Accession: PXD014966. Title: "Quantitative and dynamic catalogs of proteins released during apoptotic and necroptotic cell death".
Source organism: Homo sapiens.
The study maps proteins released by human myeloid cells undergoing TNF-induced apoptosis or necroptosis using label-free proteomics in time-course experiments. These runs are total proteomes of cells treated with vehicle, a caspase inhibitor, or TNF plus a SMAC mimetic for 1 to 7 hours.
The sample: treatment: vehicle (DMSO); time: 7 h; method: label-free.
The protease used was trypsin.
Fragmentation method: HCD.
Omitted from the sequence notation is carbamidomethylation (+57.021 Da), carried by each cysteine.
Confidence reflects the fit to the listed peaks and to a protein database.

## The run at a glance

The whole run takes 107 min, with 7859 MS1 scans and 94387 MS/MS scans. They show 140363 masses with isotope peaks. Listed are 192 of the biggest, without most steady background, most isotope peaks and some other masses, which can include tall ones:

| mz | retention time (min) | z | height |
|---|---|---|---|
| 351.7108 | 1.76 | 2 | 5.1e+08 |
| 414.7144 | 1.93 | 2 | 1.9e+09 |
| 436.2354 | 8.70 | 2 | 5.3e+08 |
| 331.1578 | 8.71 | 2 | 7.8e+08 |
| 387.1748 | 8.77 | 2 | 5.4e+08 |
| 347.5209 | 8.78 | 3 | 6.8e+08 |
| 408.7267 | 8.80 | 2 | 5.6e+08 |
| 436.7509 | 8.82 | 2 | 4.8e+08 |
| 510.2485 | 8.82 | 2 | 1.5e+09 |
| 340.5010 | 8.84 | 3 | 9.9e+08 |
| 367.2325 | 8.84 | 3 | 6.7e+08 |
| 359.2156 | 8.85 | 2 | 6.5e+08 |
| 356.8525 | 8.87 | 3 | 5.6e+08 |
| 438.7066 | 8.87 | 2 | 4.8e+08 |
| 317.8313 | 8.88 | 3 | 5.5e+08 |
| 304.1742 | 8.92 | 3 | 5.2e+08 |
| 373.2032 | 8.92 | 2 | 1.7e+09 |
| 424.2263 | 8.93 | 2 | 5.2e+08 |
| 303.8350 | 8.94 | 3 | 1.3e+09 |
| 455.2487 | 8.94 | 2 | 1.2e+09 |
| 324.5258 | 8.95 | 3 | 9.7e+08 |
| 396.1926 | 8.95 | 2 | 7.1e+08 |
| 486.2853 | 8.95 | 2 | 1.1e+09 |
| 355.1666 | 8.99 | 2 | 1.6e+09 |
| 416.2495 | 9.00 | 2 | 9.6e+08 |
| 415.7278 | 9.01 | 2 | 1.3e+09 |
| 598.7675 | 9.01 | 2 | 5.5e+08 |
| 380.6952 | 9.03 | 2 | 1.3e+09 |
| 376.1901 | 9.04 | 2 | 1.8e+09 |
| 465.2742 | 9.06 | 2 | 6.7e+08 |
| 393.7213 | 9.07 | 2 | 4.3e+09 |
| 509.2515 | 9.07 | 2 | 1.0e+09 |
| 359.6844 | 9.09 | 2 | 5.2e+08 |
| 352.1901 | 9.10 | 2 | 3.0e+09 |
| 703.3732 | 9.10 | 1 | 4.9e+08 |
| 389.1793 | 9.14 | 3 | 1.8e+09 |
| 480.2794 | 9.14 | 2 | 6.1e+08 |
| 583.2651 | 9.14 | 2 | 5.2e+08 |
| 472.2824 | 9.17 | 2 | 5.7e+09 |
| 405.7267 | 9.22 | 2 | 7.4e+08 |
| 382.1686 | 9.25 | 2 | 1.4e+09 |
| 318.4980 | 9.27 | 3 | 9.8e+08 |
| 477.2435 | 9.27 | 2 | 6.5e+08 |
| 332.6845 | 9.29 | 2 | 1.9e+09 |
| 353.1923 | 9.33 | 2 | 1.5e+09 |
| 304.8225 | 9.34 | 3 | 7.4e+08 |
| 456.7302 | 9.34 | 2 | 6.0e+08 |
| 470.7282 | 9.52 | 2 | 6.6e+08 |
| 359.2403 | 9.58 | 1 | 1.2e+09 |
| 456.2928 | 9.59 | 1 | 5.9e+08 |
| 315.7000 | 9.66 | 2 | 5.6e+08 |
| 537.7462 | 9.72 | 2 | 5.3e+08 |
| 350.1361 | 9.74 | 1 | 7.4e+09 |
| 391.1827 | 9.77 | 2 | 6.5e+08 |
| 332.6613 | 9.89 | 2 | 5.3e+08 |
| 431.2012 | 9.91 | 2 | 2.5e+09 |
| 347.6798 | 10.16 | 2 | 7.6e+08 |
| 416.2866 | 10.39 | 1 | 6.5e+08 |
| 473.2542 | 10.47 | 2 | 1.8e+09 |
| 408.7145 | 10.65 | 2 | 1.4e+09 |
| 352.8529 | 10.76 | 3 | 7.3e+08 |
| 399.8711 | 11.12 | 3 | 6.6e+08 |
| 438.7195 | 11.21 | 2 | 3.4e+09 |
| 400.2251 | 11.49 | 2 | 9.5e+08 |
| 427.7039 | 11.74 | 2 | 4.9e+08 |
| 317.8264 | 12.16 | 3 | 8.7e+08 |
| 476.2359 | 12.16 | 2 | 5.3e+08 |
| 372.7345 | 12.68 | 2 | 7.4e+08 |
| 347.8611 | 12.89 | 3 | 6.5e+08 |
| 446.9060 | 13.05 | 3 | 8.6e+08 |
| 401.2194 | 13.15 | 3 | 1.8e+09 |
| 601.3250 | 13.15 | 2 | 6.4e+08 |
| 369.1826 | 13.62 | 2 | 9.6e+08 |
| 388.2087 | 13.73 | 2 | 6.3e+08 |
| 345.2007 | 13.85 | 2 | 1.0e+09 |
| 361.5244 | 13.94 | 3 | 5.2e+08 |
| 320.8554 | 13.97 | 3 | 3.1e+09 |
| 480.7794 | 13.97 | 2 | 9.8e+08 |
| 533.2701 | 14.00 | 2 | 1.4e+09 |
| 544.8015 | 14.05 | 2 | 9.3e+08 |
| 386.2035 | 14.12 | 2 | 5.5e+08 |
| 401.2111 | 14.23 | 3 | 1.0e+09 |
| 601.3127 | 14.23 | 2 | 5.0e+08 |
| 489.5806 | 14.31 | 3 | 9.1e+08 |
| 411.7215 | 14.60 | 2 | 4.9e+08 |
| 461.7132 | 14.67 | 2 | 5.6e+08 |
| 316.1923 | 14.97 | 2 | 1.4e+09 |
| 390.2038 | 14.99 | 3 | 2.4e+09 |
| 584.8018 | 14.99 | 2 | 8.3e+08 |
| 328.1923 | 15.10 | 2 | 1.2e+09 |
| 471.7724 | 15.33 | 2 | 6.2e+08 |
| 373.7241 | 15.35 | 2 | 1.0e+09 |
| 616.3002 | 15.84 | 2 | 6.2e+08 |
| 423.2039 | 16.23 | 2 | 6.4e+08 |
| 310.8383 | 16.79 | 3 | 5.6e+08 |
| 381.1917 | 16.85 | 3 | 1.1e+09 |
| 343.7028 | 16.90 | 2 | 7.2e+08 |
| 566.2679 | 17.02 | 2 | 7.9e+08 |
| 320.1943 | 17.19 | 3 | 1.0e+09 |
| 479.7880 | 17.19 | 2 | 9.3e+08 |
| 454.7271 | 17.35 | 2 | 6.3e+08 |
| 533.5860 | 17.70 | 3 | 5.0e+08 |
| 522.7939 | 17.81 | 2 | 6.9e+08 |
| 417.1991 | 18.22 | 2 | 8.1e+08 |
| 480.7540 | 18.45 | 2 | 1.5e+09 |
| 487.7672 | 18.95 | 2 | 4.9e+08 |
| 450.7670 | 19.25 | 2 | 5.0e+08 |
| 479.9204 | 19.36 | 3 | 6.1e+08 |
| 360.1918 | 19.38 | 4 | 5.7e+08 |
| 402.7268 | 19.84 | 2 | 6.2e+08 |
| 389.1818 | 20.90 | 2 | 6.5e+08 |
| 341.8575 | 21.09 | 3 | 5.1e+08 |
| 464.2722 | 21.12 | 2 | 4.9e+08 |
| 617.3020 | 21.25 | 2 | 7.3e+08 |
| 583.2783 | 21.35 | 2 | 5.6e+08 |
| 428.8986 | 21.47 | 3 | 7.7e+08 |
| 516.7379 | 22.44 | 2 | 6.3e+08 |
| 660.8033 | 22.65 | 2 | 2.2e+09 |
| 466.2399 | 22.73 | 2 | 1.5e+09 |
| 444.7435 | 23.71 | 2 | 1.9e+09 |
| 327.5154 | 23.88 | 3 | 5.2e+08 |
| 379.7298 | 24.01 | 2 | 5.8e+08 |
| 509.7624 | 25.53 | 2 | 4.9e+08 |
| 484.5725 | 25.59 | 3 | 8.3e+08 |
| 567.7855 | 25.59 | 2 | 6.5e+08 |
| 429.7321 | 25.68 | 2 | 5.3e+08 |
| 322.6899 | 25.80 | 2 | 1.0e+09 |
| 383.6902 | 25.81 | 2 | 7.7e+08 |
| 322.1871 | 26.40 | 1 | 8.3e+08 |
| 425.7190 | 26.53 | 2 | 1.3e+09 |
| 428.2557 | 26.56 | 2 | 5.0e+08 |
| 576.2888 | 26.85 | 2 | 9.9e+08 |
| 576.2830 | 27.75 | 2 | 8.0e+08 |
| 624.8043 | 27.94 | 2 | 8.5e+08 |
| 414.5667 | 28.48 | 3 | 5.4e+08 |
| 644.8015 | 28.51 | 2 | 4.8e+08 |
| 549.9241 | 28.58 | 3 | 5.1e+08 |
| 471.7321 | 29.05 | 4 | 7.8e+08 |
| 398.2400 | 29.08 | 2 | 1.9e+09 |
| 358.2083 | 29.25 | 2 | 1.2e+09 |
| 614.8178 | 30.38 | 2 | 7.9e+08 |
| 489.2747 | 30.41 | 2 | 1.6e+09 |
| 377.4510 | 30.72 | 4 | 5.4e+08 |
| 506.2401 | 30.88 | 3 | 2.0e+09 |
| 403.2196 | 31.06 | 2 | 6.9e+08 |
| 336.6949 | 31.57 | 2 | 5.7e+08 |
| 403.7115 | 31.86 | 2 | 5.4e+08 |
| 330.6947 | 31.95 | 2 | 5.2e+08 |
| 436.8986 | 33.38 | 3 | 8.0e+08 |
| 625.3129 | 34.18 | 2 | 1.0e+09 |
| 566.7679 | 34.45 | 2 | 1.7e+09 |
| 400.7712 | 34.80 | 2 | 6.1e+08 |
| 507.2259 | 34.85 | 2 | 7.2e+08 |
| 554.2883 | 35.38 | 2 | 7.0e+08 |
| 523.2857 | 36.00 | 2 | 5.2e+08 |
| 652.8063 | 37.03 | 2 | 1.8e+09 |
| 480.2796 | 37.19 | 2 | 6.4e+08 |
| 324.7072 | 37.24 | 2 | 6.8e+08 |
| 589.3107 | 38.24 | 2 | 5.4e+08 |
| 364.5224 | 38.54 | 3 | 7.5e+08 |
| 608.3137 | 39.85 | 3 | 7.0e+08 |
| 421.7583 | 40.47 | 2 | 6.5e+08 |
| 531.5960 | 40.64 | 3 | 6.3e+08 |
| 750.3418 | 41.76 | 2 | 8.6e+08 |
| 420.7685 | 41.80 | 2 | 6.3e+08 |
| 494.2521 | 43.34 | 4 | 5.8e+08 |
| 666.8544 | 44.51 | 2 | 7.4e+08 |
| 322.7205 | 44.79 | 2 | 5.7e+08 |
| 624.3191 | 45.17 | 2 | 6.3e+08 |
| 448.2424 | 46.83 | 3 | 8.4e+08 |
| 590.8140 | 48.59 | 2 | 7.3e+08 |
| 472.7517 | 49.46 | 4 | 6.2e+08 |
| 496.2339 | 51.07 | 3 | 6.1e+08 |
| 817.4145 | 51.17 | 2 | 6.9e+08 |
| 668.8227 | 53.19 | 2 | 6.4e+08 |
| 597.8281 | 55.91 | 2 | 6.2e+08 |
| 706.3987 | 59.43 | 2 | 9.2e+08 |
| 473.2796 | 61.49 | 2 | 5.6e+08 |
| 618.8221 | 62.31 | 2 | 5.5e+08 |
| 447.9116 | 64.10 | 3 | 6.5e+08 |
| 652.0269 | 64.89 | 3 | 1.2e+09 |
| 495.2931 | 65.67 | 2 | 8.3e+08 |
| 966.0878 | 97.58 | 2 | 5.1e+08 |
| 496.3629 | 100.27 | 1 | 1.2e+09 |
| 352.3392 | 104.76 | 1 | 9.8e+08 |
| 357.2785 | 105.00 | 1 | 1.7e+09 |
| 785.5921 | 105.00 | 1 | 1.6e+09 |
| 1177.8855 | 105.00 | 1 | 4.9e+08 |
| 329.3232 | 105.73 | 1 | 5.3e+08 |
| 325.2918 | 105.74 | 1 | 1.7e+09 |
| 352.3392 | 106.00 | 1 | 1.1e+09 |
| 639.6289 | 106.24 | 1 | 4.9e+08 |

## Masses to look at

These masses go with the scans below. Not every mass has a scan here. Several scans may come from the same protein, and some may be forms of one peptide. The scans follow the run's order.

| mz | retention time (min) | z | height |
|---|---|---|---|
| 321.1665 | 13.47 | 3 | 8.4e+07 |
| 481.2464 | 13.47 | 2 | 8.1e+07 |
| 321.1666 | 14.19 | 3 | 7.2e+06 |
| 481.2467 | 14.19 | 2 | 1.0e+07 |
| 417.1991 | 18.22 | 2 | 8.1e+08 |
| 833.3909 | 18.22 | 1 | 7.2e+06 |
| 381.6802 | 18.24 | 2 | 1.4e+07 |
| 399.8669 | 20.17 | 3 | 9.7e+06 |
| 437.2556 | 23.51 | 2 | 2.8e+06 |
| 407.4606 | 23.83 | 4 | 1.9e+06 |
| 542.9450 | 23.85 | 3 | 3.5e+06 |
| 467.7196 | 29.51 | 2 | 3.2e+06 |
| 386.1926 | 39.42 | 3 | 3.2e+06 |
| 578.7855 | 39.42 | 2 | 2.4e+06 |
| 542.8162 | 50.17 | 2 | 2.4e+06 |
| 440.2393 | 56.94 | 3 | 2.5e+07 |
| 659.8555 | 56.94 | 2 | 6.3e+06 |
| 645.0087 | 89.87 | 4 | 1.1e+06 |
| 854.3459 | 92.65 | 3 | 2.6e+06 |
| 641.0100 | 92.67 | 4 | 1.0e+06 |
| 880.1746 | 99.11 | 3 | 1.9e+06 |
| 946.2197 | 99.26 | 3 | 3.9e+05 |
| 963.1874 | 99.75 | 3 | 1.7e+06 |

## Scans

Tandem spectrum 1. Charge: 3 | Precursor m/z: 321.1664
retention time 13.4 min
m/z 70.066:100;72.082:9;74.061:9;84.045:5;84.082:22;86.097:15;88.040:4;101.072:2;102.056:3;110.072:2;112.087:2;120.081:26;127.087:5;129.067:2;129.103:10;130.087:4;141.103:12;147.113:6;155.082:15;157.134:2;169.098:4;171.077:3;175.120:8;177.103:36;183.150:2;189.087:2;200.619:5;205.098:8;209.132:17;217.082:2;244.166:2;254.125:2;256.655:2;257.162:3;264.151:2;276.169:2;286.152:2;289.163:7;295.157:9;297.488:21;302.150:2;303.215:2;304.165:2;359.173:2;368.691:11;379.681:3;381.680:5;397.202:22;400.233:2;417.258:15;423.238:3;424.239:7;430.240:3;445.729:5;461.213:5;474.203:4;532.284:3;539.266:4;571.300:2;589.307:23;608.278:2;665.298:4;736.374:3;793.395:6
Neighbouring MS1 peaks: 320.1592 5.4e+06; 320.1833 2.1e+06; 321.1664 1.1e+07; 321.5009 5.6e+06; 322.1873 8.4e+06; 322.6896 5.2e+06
Shortlist: {"APGFGDNRK": "near certain"}
Fragment assignments:
* 70.07 = imm. P
* 74.06 = y(1)^2
* 84.08 = imm. K-17
* 88.04 = imm. D
* 112.09 = imm. R-17
* 120.08 = imm. F
* 127.09 = int. PG-28
* 129.10 = y(1)-18
* 130.09 = y(1)-17
* 141.10 = a(2)
* 147.11 = y(1)
* 155.08 = int. PG
* 169.10 = b(2)
* 177.10 = int. GF-28
* 200.62 = y(3)-17^2
* 205.10 = int. GF
* 209.13 = y(3)^2
* 286.15 = y(5)-18^2
* 295.16 = y(5)^2
* 297.49 = y(8)^3
* 302.15 = int. PGF
* 303.22 = y(2)
* 359.17 = int. PGFG
* 368.69 = y(6)^2
* 397.20 = y(7)^2
* 400.23 = y(3)-17
* 417.26 = y(3)
* 445.73 = y(8)^2
* 474.20 = int. PGFGD
* 532.28 = y(4)
* 571.30 = y(5)-18
* 589.31 = y(5)
* 736.37 = y(6)
* 793.40 = y(7)

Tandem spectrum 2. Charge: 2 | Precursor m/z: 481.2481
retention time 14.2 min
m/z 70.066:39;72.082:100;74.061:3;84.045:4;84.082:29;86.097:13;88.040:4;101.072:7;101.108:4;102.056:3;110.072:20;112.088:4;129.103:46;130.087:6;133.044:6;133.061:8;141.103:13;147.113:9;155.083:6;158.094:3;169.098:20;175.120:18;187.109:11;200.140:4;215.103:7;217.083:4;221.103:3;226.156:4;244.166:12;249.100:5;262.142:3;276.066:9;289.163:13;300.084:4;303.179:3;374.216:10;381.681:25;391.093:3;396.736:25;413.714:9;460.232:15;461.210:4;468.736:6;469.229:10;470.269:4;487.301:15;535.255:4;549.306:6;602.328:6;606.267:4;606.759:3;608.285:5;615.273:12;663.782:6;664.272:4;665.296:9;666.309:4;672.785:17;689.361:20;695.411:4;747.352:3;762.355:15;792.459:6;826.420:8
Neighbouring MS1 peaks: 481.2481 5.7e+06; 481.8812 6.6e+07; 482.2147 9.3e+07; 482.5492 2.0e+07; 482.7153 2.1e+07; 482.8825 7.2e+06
Shortlist: {"KAPGFGDNR": "near certain"}
Fragment assignments:
* 70.07 = imm. P
* 84.08 = imm. K-17
* 88.04 = imm. D
* 101.11 = a(1)
* 112.09 = imm. R-17
* 158.09 = y(1)-17
* 169.10 = b(4)-17^2
* 175.12 = y(1)
* 200.14 = b(2)
* 289.16 = y(2)
* 381.68 = y(7)^2
* 461.21 = y(4)
* 608.29 = y(5)
* 665.30 = y(6)
* 762.36 = y(7)

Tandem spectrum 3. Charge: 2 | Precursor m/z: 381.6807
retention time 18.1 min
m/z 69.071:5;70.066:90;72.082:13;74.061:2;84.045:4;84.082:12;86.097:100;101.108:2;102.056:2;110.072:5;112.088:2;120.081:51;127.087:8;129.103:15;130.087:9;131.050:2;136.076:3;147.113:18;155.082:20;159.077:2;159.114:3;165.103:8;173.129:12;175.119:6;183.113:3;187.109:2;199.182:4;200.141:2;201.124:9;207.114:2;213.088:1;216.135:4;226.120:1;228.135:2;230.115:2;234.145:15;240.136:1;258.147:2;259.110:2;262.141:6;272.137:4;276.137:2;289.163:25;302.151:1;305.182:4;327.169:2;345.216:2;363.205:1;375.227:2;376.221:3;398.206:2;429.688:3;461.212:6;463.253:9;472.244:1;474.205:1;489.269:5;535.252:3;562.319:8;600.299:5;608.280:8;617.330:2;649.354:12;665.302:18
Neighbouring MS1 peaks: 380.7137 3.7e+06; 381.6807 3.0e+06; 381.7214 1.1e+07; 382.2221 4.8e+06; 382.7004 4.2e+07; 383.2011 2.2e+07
Compared with scan 2, the neutral mass is about 199.13 Da lighter. Shared peaks include scan 2's y(1), y(2), y(4), y(5) and y(6).
Shortlist: {"PGFGDNR": "very likely"}
Fragment assignments:
* 70.07 = imm. P
* 112.09 = imm. R-17
* 120.08 = imm. F
* 127.09 = a(2)
* 155.08 = b(2)
* 175.12 = y(1)
* 272.14 = y(2)-17
* 289.16 = y(2)
* 302.15 = b(3)
* 461.21 = y(4)
* 474.21 = b(5)
* 608.28 = y(5)
* 665.30 = y(6)

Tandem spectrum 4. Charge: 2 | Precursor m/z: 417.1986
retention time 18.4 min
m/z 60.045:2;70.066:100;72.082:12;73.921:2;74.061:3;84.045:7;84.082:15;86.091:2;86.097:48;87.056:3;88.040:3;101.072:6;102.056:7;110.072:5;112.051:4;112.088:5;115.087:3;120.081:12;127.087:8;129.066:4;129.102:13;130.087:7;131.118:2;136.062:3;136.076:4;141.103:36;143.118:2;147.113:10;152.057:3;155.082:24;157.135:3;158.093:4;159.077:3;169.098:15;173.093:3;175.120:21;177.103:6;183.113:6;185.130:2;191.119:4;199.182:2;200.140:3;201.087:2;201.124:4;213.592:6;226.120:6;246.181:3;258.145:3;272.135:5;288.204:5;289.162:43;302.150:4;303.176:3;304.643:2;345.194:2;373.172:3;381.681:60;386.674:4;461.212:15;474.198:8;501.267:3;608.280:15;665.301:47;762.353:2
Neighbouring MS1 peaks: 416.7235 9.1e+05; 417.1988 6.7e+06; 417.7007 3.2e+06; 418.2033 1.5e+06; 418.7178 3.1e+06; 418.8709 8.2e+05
Relative to scan 3, this peptide measures about 71.04 Da heavier. The two peak together, so the shorter may have broken off the longer in the ion source. Shared peaks include scan 3's y(1), y(2), y(4), y(5) and y(6). Moved by the same mass: that scan's b(2) to 226.12 (b(3) here).
Shortlist: {"APGFGDNR": "near certain"}
Fragment assignments:
* 70.07 = imm. P
* 87.06 = imm. N
* 88.04 = imm. D
* 112.09 = imm. R-17
* 120.08 = imm. F
* 127.09 = int. PG-28
* 141.10 = a(2)
* 155.08 = int. PG
* 158.09 = y(1)-17
* 169.10 = b(2)
* 175.12 = y(1)
* 226.12 = b(3)
* 272.14 = y(2)-17
* 289.16 = y(2)
* 302.15 = int. PGF
* 304.64 = y(5)^2
* 381.68 = y(7)^2
* 461.21 = y(4)
* 474.20 = int. PGFGD
* 608.28 = y(5)
* 665.30 = y(6)
* 762.35 = y(7)

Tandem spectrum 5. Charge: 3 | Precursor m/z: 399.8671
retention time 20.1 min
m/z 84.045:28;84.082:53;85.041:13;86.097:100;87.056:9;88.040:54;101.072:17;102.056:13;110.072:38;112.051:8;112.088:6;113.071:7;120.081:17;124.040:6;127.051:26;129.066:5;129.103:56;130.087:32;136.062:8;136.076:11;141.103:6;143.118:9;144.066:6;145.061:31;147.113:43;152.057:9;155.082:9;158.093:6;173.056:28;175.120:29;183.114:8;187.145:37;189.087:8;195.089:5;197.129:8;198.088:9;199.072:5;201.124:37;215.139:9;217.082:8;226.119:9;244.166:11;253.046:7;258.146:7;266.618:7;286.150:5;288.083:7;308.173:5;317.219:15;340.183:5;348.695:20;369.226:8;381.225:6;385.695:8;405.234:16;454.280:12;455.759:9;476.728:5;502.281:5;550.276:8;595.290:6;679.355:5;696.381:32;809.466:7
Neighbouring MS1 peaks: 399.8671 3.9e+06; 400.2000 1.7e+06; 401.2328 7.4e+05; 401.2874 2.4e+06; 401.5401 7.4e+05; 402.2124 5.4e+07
Shortlist: {"DGDTLNQHGIK": "near certain"}
Fragment assignments:
* 84.05 = imm. Q-17
* 84.08 = imm. K-17
* 86.10 = imm. L/I
* 87.06 = imm. N
* 88.04 = a(1)
* 101.07 = imm. Q
* 110.07 = imm. H
* 129.10 = y(1)-18
* 130.09 = y(1)-17
* 145.06 = a(2)
* 147.11 = y(1)
* 173.06 = b(2)
* 187.15 = int. TL-28
* 189.09 = int. DT-28
* 195.09 = int. HG
* 197.13 = int. TL-18
* 199.07 = int. DT-18
* 215.14 = int. TL
* 217.08 = int. DT
* 288.08 = b(3)
* 308.17 = int. HGI
* 317.22 = y(3)
* 340.18 = y(6)-17^2
* 348.70 = y(6)^2
* 405.23 = y(7)^2
* 454.28 = y(4)
* 455.76 = y(8)^2
* 679.36 = y(6)-17
* 696.38 = y(6)
* 809.47 = y(7)

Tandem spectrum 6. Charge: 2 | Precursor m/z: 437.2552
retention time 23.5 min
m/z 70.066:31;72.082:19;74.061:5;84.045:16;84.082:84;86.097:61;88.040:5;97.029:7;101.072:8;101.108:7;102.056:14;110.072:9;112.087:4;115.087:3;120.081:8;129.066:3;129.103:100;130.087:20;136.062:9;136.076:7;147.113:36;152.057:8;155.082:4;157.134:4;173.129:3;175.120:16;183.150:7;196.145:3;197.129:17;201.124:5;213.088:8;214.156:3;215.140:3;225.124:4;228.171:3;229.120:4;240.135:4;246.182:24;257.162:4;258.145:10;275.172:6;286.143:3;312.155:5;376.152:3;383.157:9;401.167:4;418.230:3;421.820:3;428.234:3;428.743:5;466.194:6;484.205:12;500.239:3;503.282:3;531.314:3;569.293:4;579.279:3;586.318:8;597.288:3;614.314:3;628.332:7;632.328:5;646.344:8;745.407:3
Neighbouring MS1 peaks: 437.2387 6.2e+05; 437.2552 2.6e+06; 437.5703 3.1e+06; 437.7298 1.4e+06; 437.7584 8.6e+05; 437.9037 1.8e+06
Shortlist: {"KVDLGDVK": "near certain"}
Fragment assignments:
* 72.08 = imm. V
* 84.08 = imm. K-17
* 86.10 = imm. L/I
* 88.04 = imm. D
* 101.11 = a(1)
* 129.10 = y(1)-18
* 130.09 = y(1)-17
* 147.11 = y(1)
* 228.17 = b(2)
* 246.18 = y(2)
* 401.17 = int. DLGD
* 418.23 = y(4)
* 428.74 = p-17^2
* 531.31 = y(5)
* 628.33 = b(6)
* 646.34 = y(6)
* 745.41 = y(7)

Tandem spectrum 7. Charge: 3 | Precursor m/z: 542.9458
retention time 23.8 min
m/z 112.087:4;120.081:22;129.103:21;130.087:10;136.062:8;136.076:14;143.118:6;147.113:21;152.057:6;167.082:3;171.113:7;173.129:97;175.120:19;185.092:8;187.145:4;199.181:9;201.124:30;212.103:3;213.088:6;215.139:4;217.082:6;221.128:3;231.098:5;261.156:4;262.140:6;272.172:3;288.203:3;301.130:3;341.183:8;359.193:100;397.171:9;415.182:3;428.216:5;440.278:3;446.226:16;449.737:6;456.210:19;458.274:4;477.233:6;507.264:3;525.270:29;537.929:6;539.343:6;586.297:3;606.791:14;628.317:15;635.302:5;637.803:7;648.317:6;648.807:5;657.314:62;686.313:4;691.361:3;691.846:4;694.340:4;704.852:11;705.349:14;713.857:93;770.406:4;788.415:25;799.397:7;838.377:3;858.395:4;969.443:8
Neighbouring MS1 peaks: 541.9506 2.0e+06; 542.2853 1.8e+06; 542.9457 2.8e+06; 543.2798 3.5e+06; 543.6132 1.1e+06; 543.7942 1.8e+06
Shortlist: {"SLLTSRPEDTTHNR": "near certain"}
Fragment assignments:
* 112.09 = imm. R-17
* 173.13 = a(2)
* 175.12 = y(1)
* 187.15 = int. LT-28
* 201.12 = b(2)
* 215.14 = int. LT
* 217.08 = int. DT
* 458.27 = int. LTSR
* 606.79 = y(10)^2
* 628.32 = y(5)
* 648.81 = y(11)-17^2
* 657.31 = y(11)^2
* 704.85 = y(12)-18^2
* 705.35 = y(12)-17^2
* 713.86 = y(12)^2
* 770.41 = y(13)^2
* 969.44 = y(8)

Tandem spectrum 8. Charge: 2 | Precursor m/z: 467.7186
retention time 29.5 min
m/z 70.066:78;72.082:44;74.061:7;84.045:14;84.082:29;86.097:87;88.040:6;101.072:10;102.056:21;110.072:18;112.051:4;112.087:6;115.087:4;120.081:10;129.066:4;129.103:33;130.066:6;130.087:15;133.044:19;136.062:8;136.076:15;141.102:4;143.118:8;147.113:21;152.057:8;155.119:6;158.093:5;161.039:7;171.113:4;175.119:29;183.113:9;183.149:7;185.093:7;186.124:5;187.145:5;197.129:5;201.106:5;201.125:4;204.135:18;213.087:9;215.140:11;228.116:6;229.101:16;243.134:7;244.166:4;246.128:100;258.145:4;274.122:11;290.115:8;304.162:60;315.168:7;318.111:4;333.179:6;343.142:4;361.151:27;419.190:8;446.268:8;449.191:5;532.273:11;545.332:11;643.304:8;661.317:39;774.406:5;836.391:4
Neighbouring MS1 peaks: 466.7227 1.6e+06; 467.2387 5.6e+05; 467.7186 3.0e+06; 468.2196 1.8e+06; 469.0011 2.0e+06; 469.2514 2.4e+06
Shortlist: {"CIELDER": "near certain"}
Fragment assignments:
* 84.05 = imm. E-18
* 86.10 = imm. L/I
* 88.04 = imm. D
* 102.06 = imm. E
* 112.09 = imm. R-17
* 133.04 = a(1)
* 158.09 = y(1)-17
* 175.12 = y(1)
* 246.13 = a(2)
* 274.12 = b(2)
* 304.16 = y(2)
* 419.19 = y(3)
* 532.27 = y(4)
* 643.30 = y(5)-18
* 661.32 = y(5)
* 774.41 = y(6)

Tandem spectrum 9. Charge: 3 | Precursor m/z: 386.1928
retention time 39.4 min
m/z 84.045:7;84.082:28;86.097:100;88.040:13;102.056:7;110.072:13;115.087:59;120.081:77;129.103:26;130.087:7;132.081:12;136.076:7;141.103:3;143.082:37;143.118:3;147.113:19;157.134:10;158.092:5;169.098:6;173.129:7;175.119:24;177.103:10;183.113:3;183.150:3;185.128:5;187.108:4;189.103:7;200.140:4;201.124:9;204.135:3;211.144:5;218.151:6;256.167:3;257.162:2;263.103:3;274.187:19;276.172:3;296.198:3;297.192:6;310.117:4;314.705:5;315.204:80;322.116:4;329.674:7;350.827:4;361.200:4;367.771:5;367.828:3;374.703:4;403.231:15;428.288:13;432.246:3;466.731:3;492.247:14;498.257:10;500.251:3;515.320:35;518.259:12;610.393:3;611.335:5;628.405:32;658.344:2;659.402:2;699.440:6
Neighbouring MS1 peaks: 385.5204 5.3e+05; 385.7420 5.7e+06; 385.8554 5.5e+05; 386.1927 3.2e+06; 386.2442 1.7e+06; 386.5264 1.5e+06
Shortlist: {"KFTDFDEVR": "near certain"}
Fragment assignments:
* 84.05 = imm. E-18
* 84.08 = imm. K-17
* 88.04 = imm. D
* 102.06 = imm. E
* 120.08 = imm. F
* 158.09 = y(1)-17
* 175.12 = y(1)
* 257.16 = y(2)-17
* 274.19 = y(2)
* 276.17 = b(2)
* 403.23 = y(3)
* 492.25 = b(4)
* 500.25 = y(4)-18
* 518.26 = y(4)
Likely co-fragmented peptide: AALSLPAK (2+, m/z 385.74): b(2) 143.08, y(1) 147.11, y(2) 218.15, b(3) 256.17, y(3) 315.20, y(4) 428.29, y(5) 515.32, y(6) 628.41, y(7) 699.44

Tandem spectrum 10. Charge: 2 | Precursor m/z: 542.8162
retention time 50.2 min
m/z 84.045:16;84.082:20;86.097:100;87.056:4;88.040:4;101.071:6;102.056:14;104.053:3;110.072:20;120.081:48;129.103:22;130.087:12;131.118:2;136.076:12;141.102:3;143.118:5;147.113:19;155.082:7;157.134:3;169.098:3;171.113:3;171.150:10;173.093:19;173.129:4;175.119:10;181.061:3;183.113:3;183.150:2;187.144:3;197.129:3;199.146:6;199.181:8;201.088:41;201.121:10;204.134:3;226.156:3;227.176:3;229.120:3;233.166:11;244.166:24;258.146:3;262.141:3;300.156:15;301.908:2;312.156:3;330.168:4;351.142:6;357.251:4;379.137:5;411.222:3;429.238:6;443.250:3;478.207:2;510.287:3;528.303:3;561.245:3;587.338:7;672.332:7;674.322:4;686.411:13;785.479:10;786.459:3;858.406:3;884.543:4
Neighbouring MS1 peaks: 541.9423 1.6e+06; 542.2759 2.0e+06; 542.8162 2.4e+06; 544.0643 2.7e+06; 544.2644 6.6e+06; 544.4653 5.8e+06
Shortlist: {"AEVVVTEIPK": "near certain"}
Fragment assignments:
* 84.05 = imm. E-18
* 84.08 = imm. K-17
* 86.10 = imm. L/I
* 102.06 = imm. E
* 129.10 = y(1)-18
* 130.09 = y(1)-17
* 147.11 = y(1)
* 171.15 = int. VV-28
* 173.09 = a(2)
* 199.15 = int. VV
* 201.09 = b(2)
* 226.16 = y(2)-18
* 229.12 = int. EV
* 244.17 = y(2)
* 300.16 = b(3)
* 312.16 = int. VTE-18
* 330.17 = int. VTE
* 357.25 = y(3)
* 429.24 = int. VVTE
* 443.25 = int. VTEI
* 587.34 = y(5)
* 686.41 = y(6)
* 785.48 = y(7)
* 884.54 = y(8)

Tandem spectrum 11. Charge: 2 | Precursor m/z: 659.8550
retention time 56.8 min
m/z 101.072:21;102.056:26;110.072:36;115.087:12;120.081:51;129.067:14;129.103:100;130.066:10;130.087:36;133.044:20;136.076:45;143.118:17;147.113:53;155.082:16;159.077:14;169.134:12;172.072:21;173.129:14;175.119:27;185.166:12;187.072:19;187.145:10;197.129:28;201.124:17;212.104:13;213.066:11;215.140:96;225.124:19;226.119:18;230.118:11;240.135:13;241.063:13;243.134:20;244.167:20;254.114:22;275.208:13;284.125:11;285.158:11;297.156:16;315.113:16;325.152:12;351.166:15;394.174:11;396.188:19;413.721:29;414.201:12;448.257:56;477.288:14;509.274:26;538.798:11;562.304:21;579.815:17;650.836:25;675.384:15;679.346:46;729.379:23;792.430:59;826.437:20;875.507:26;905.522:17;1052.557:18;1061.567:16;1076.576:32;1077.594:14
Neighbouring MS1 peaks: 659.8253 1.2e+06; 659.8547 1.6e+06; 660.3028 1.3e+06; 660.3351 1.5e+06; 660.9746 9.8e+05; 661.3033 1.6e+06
Shortlist: {"EIGNIISDAMKK": "near certain"}
Fragment assignments:
* 102.06 = a(1)
* 129.10 = y(1)-18
* 130.09 = y(1)-17
* 147.11 = y(1)
* 215.14 = a(2)
* 225.12 = b(2)-18
* 243.13 = b(2)
* 275.21 = y(2)
* 285.16 = int. IGN
* 396.19 = b(4)-18
* 414.20 = b(4)
* 477.29 = y(4)
* 509.27 = b(5)-18
* 538.80 = y(10)^2
* 679.35 = y(6)
* 792.43 = y(7)
* 905.52 = y(8)
* 1076.58 = y(10)

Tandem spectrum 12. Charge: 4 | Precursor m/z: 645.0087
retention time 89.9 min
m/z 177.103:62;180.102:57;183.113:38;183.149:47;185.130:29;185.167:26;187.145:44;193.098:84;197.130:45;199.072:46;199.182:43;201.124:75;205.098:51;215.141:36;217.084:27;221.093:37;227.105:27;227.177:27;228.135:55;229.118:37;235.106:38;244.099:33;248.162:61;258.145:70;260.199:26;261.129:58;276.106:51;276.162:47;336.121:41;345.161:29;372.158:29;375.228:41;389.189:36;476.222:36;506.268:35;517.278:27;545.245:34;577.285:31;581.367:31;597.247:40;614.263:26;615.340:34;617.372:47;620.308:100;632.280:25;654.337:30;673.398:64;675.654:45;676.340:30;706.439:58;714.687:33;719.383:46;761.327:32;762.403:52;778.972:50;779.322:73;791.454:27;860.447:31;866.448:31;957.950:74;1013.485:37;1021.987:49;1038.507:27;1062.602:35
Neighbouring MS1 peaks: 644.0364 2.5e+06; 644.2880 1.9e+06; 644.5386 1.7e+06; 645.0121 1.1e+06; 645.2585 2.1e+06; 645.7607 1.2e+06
Shortlist: {"IM[Oxidation]QSSSEVGYDAMAGDFVNMVEK + an iron(III) ion in place of three protons (+52.911 Da) (site open)": "toss-up"}
Fragment assignments:
* 197.13 = b(2)-64
* 258.15 = y(2)-18
* 261.13 = b(2)
* 276.16 = y(2)
* 336.12 = int. GYD
* 345.16 = int. VNM
* 372.16 = b(3)-17
* 375.23 = y(3)
* 389.19 = b(3)
* 476.22 = b(4)
* 506.27 = y(4)
* 545.25 = b(5)-18
* 620.31 = y(5)
* 632.28 = b(6)-18
* 719.38 = y(6)
* 866.45 = y(7)
* 1038.51 = y(9)

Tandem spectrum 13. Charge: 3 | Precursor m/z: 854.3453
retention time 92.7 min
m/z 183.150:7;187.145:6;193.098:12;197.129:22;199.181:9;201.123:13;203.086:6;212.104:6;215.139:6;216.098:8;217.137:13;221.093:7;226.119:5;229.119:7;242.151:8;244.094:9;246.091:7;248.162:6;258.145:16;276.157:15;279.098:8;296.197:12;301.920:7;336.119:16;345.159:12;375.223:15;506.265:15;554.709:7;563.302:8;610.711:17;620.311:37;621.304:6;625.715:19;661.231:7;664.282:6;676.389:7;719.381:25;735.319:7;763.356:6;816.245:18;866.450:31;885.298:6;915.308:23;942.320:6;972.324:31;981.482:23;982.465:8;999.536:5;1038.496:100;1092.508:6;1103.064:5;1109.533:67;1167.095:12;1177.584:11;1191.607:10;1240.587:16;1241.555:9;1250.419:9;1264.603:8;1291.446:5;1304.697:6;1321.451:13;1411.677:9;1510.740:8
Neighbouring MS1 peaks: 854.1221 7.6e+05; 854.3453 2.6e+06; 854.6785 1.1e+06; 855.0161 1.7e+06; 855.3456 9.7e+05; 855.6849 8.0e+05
Shortlist: {"IMQSSSEVGYDAMAGDFVNMVEK with an iron(III) ion in place of three protons (+52.911 Da) (unlocalised)": "very likely"}
Fragment assignments:
* 193.10 = int. GY-28
* 201.12 = int. VE-28
* 203.09 = int. AM
* 216.10 = int. QS
* 217.14 = a(2)
* 221.09 = int. GY
* 229.12 = int. VE
* 244.09 = int. AGD
* 246.09 = int. NM
* 258.15 = y(2)-18
* 276.16 = y(2)
* 279.10 = int. YD
* 336.12 = int. GYD
* 345.16 = int. VNM
* 375.22 = y(3)
* 506.27 = y(4)
* 620.31 = y(5)
* 719.38 = y(6)
* 816.25 = b(7)
* 866.45 = y(7)
* 915.31 = b(8)
* 972.32 = b(9)
* 981.48 = y(8)
* 1038.50 = y(9)
* 1092.51 = y(10)-17
* 1109.53 = y(10)
* 1240.59 = y(11)
* 1250.42 = b(11)
* 1321.45 = b(12)

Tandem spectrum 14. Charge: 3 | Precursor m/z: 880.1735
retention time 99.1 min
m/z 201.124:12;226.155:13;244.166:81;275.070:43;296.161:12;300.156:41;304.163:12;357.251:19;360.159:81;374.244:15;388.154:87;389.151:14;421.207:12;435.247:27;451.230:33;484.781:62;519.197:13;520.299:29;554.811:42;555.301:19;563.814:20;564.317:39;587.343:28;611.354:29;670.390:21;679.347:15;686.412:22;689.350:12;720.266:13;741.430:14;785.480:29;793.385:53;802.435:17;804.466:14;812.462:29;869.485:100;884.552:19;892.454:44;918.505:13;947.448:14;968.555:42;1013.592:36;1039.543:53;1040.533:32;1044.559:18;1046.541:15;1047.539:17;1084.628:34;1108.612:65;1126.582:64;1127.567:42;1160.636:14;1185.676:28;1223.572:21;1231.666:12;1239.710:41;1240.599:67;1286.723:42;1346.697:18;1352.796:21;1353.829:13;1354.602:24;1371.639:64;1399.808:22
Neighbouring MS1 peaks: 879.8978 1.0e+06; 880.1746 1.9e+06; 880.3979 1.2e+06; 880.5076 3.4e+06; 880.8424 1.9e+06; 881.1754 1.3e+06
Relative to scan 10, the neutral mass is about 1553.88 Da heavier. The peaks in common include scan 10's y(2), y(3), y(5), y(6), y(7) and y(8).
Shortlist: {"RTALLDAAGVASLLTTAEVVVTEIPK": "near certain"}
Fragment assignments:
* 201.12 = int. SL
* 226.16 = y(2)-18
* 244.17 = y(2)
* 300.16 = int. LDA
* 357.25 = y(3)
* 435.25 = b(9)^2
* 484.78 = b(10)^2
* 520.30 = b(11)^2
* 554.81 = b(12)-18^2
* 555.30 = b(12)-17^2
* 563.81 = b(12)^2
* 587.34 = y(5)
* 611.35 = b(13)-18^2
* 670.39 = b(6)
* 686.41 = y(6)
* 741.43 = b(7)
* 785.48 = y(7)
* 804.47 = b(17)-18^2
* 812.46 = b(8)
* 869.49 = b(9)
* 884.55 = y(8)
* 968.56 = b(10)
* 1013.59 = y(9)
* 1084.63 = y(10)
* 1108.61 = b(12)-18
* 1185.68 = y(11)
* 1239.71 = b(13)
* 1286.72 = y(12)
* 1352.80 = b(14)
* 1399.81 = y(13)

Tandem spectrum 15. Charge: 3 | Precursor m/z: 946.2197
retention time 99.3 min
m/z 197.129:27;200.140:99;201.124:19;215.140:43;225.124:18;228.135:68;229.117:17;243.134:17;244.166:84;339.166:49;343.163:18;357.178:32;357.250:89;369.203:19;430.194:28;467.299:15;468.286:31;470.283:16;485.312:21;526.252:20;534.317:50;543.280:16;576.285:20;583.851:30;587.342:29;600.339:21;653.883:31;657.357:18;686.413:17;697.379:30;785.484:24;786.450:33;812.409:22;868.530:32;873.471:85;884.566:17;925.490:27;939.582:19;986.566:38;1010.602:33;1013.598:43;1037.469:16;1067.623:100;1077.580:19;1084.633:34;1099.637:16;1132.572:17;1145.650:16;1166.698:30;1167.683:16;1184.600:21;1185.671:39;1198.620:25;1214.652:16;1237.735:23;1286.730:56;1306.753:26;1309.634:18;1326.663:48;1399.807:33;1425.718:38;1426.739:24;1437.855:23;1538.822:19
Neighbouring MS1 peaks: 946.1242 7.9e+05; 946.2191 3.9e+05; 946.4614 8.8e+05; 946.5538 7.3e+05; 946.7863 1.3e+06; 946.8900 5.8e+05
Compared with scan 14, the neutral mass is about 198.14 Da heavier. The peaks in common include scan 14's y(5), y(6), y(7), y(9), y(10), y(11), y(12) and y(13). Moved by the same mass, divided by the ion's charge: scan 14's b(6) to 868.53 (b(8) here), b(7) to 939.58 (b(9) here), b(8) to 1010.60 (b(10) here), b(9) to 1067.62 (b(11) here), b(9)^2 to 534.32 (b(11)^2 here).
Shortlist: {"VVRTALLDAAGVASLLTTAEVVVTEIPK": "near certain"}
Fragment assignments:
* 197.13 = int. LT-18
* 201.12 = int. SL
* 215.14 = int. LT
* 228.14 = int. AGV
* 244.17 = y(2)
* 357.25 = y(3)
* 468.29 = y(4)-18
* 470.28 = b(9)^2
* 534.32 = b(11)^2
* 583.85 = b(12)^2
* 587.34 = y(5)
* 653.88 = b(14)-18^2
* 686.41 = y(6)
* 785.48 = y(7)
* 868.53 = b(8)
* 939.58 = b(9)
* 1010.60 = b(10)
* 1013.60 = y(9)
* 1067.62 = b(11)
* 1084.63 = y(10)
* 1166.70 = b(12)
* 1167.68 = y(11)-18
* 1185.67 = y(11)
* 1237.74 = b(13)
* 1286.73 = y(12)
* 1306.75 = b(14)-18
* 1399.81 = y(13)
* 1437.86 = b(15)
Likely co-fragmented peptide: ELNIDVADVESLLVQCILDNTIHGR (3+, m/z 946.15): b(2) 243.13, b(3) 357.18, y(3) 369.20, y(6) 697.38, y(7) 812.41, y(8) 925.49, y(11) 1326.66, y(13) 1538.82

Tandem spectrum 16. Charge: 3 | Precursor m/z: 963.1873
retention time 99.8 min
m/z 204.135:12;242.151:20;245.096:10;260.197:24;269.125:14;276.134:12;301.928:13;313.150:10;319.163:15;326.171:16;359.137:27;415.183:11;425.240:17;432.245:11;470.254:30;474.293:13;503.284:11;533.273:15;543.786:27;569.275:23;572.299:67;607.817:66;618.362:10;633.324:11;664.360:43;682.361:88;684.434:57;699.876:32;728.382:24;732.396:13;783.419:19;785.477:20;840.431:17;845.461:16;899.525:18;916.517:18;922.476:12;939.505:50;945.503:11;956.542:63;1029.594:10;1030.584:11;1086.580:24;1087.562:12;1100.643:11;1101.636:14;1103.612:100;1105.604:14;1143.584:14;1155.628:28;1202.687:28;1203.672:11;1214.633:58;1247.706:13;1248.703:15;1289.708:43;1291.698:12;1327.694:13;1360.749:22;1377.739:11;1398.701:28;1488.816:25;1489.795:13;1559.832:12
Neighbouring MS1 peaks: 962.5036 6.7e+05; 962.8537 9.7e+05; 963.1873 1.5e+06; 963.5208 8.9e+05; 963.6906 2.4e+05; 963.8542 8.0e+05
Shortlist: {"PM[Oxidation]NPLITGVFGAIAGAASVFGNTPLDVIK at M+1": "very likely"}
Fragment assignments:
* 242.15 = int. GAI
* 245.10 = b(2)
* 260.20 = y(2)
* 276.13 = int. FGA
* 313.15 = int. NTP
* 326.17 = int. PLD
* 359.14 = b(3)
* 425.24 = int. PLDV
* 470.25 = y(9)-17^2
* 474.29 = y(4)
* 543.79 = y(10)-17^2
* 569.28 = b(5)
* 618.36 = b(6)-64
* 664.36 = b(6)-18
* 682.36 = b(6)
* 684.43 = y(6)
* 783.42 = b(7)
* 785.48 = y(7)
* 840.43 = b(8)
* 899.53 = y(8)
* 922.48 = b(9)-17
* 939.51 = b(9)
* 956.54 = y(9)
* 1086.58 = b(10)
* 1103.61 = y(10)
* 1143.58 = b(11)
* 1202.69 = y(11)
* 1214.63 = b(12)
* 1289.71 = y(12)
* 1327.69 = b(13)
* 1360.75 = y(13)
* 1488.82 = y(15)
* 1559.83 = y(16)

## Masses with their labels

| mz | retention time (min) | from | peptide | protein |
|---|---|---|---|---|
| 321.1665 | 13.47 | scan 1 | APGFGDNRK | HSPD1 |
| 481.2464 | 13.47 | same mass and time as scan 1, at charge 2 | APGFGDNRK | HSPD1 |
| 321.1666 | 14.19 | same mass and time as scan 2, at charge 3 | KAPGFGDNR | HSPD1 |
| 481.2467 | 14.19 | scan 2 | KAPGFGDNR | HSPD1 |
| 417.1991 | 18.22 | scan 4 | APGFGDNR | HSPD1 |
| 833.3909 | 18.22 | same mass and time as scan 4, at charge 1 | APGFGDNR | HSPD1 |
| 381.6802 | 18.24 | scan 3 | PGFGDNR | HSPD1 |
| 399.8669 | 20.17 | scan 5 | DGDTLNQHGIK | UBQLN4 |
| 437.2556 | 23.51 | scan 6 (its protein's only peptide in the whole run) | KVDLGDVK | FBXO30 (rests on one peptide) |
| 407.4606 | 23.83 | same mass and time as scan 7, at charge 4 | SLLTSRPEDTTHNR | FHOD1 |
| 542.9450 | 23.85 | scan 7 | SLLTSRPEDTTHNR | FHOD1 |
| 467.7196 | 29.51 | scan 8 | CIELDER | COPS3 |
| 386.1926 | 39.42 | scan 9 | KFTDFDEVR | DNM2 (or a close relative) |
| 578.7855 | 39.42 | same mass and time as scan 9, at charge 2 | KFTDFDEVR | DNM2 (or a close relative) |
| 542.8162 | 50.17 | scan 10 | AEVVVTEIPK | HSPD1 |
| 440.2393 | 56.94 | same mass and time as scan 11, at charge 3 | EIGNIISDAMKK | HSPD1 |
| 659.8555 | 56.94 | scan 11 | EIGNIISDAMKK | HSPD1 |
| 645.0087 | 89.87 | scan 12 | IM[Oxidation]QSSSEVGYDAMAGDFVNMVEK with an iron(III) ion in place of three protons (+52.911 Da) (unlocalised) (only a guess) | HSPD1, if the peptide is right |
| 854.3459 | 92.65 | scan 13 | IMQSSSEVGYDAMAGDFVNMVEK + an iron(III) ion in place of three protons (+52.911 Da) (site open) | HSPD1 |
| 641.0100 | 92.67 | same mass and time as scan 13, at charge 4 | IMQSSSEVGYDAMAGDFVNMVEK, carrying an iron(III) ion in place of three protons (+52.911 Da) at an undetermined site | HSPD1 |
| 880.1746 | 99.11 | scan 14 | RTALLDAAGVASLLTTAEVVVTEIPK | HSPD1 |
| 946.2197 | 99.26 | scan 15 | VVRTALLDAAGVASLLTTAEVVVTEIPK | HSPD1 |
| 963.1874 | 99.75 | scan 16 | PM[Oxidation]NPLITGVFGAIAGAASVFGNTPLDVIK at M+1 | - |

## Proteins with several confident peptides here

- Scans 1, 2, 3, 4, 10, 11, 13, 14 and 15: 9 peptides of 60 kDa heat shock protein, mitochondrial (HSPD1, P10809). These scans cover residues 181-192, 301-310, 494-516 and 524-551 of its 573 residues. Scan 12 may belong here too.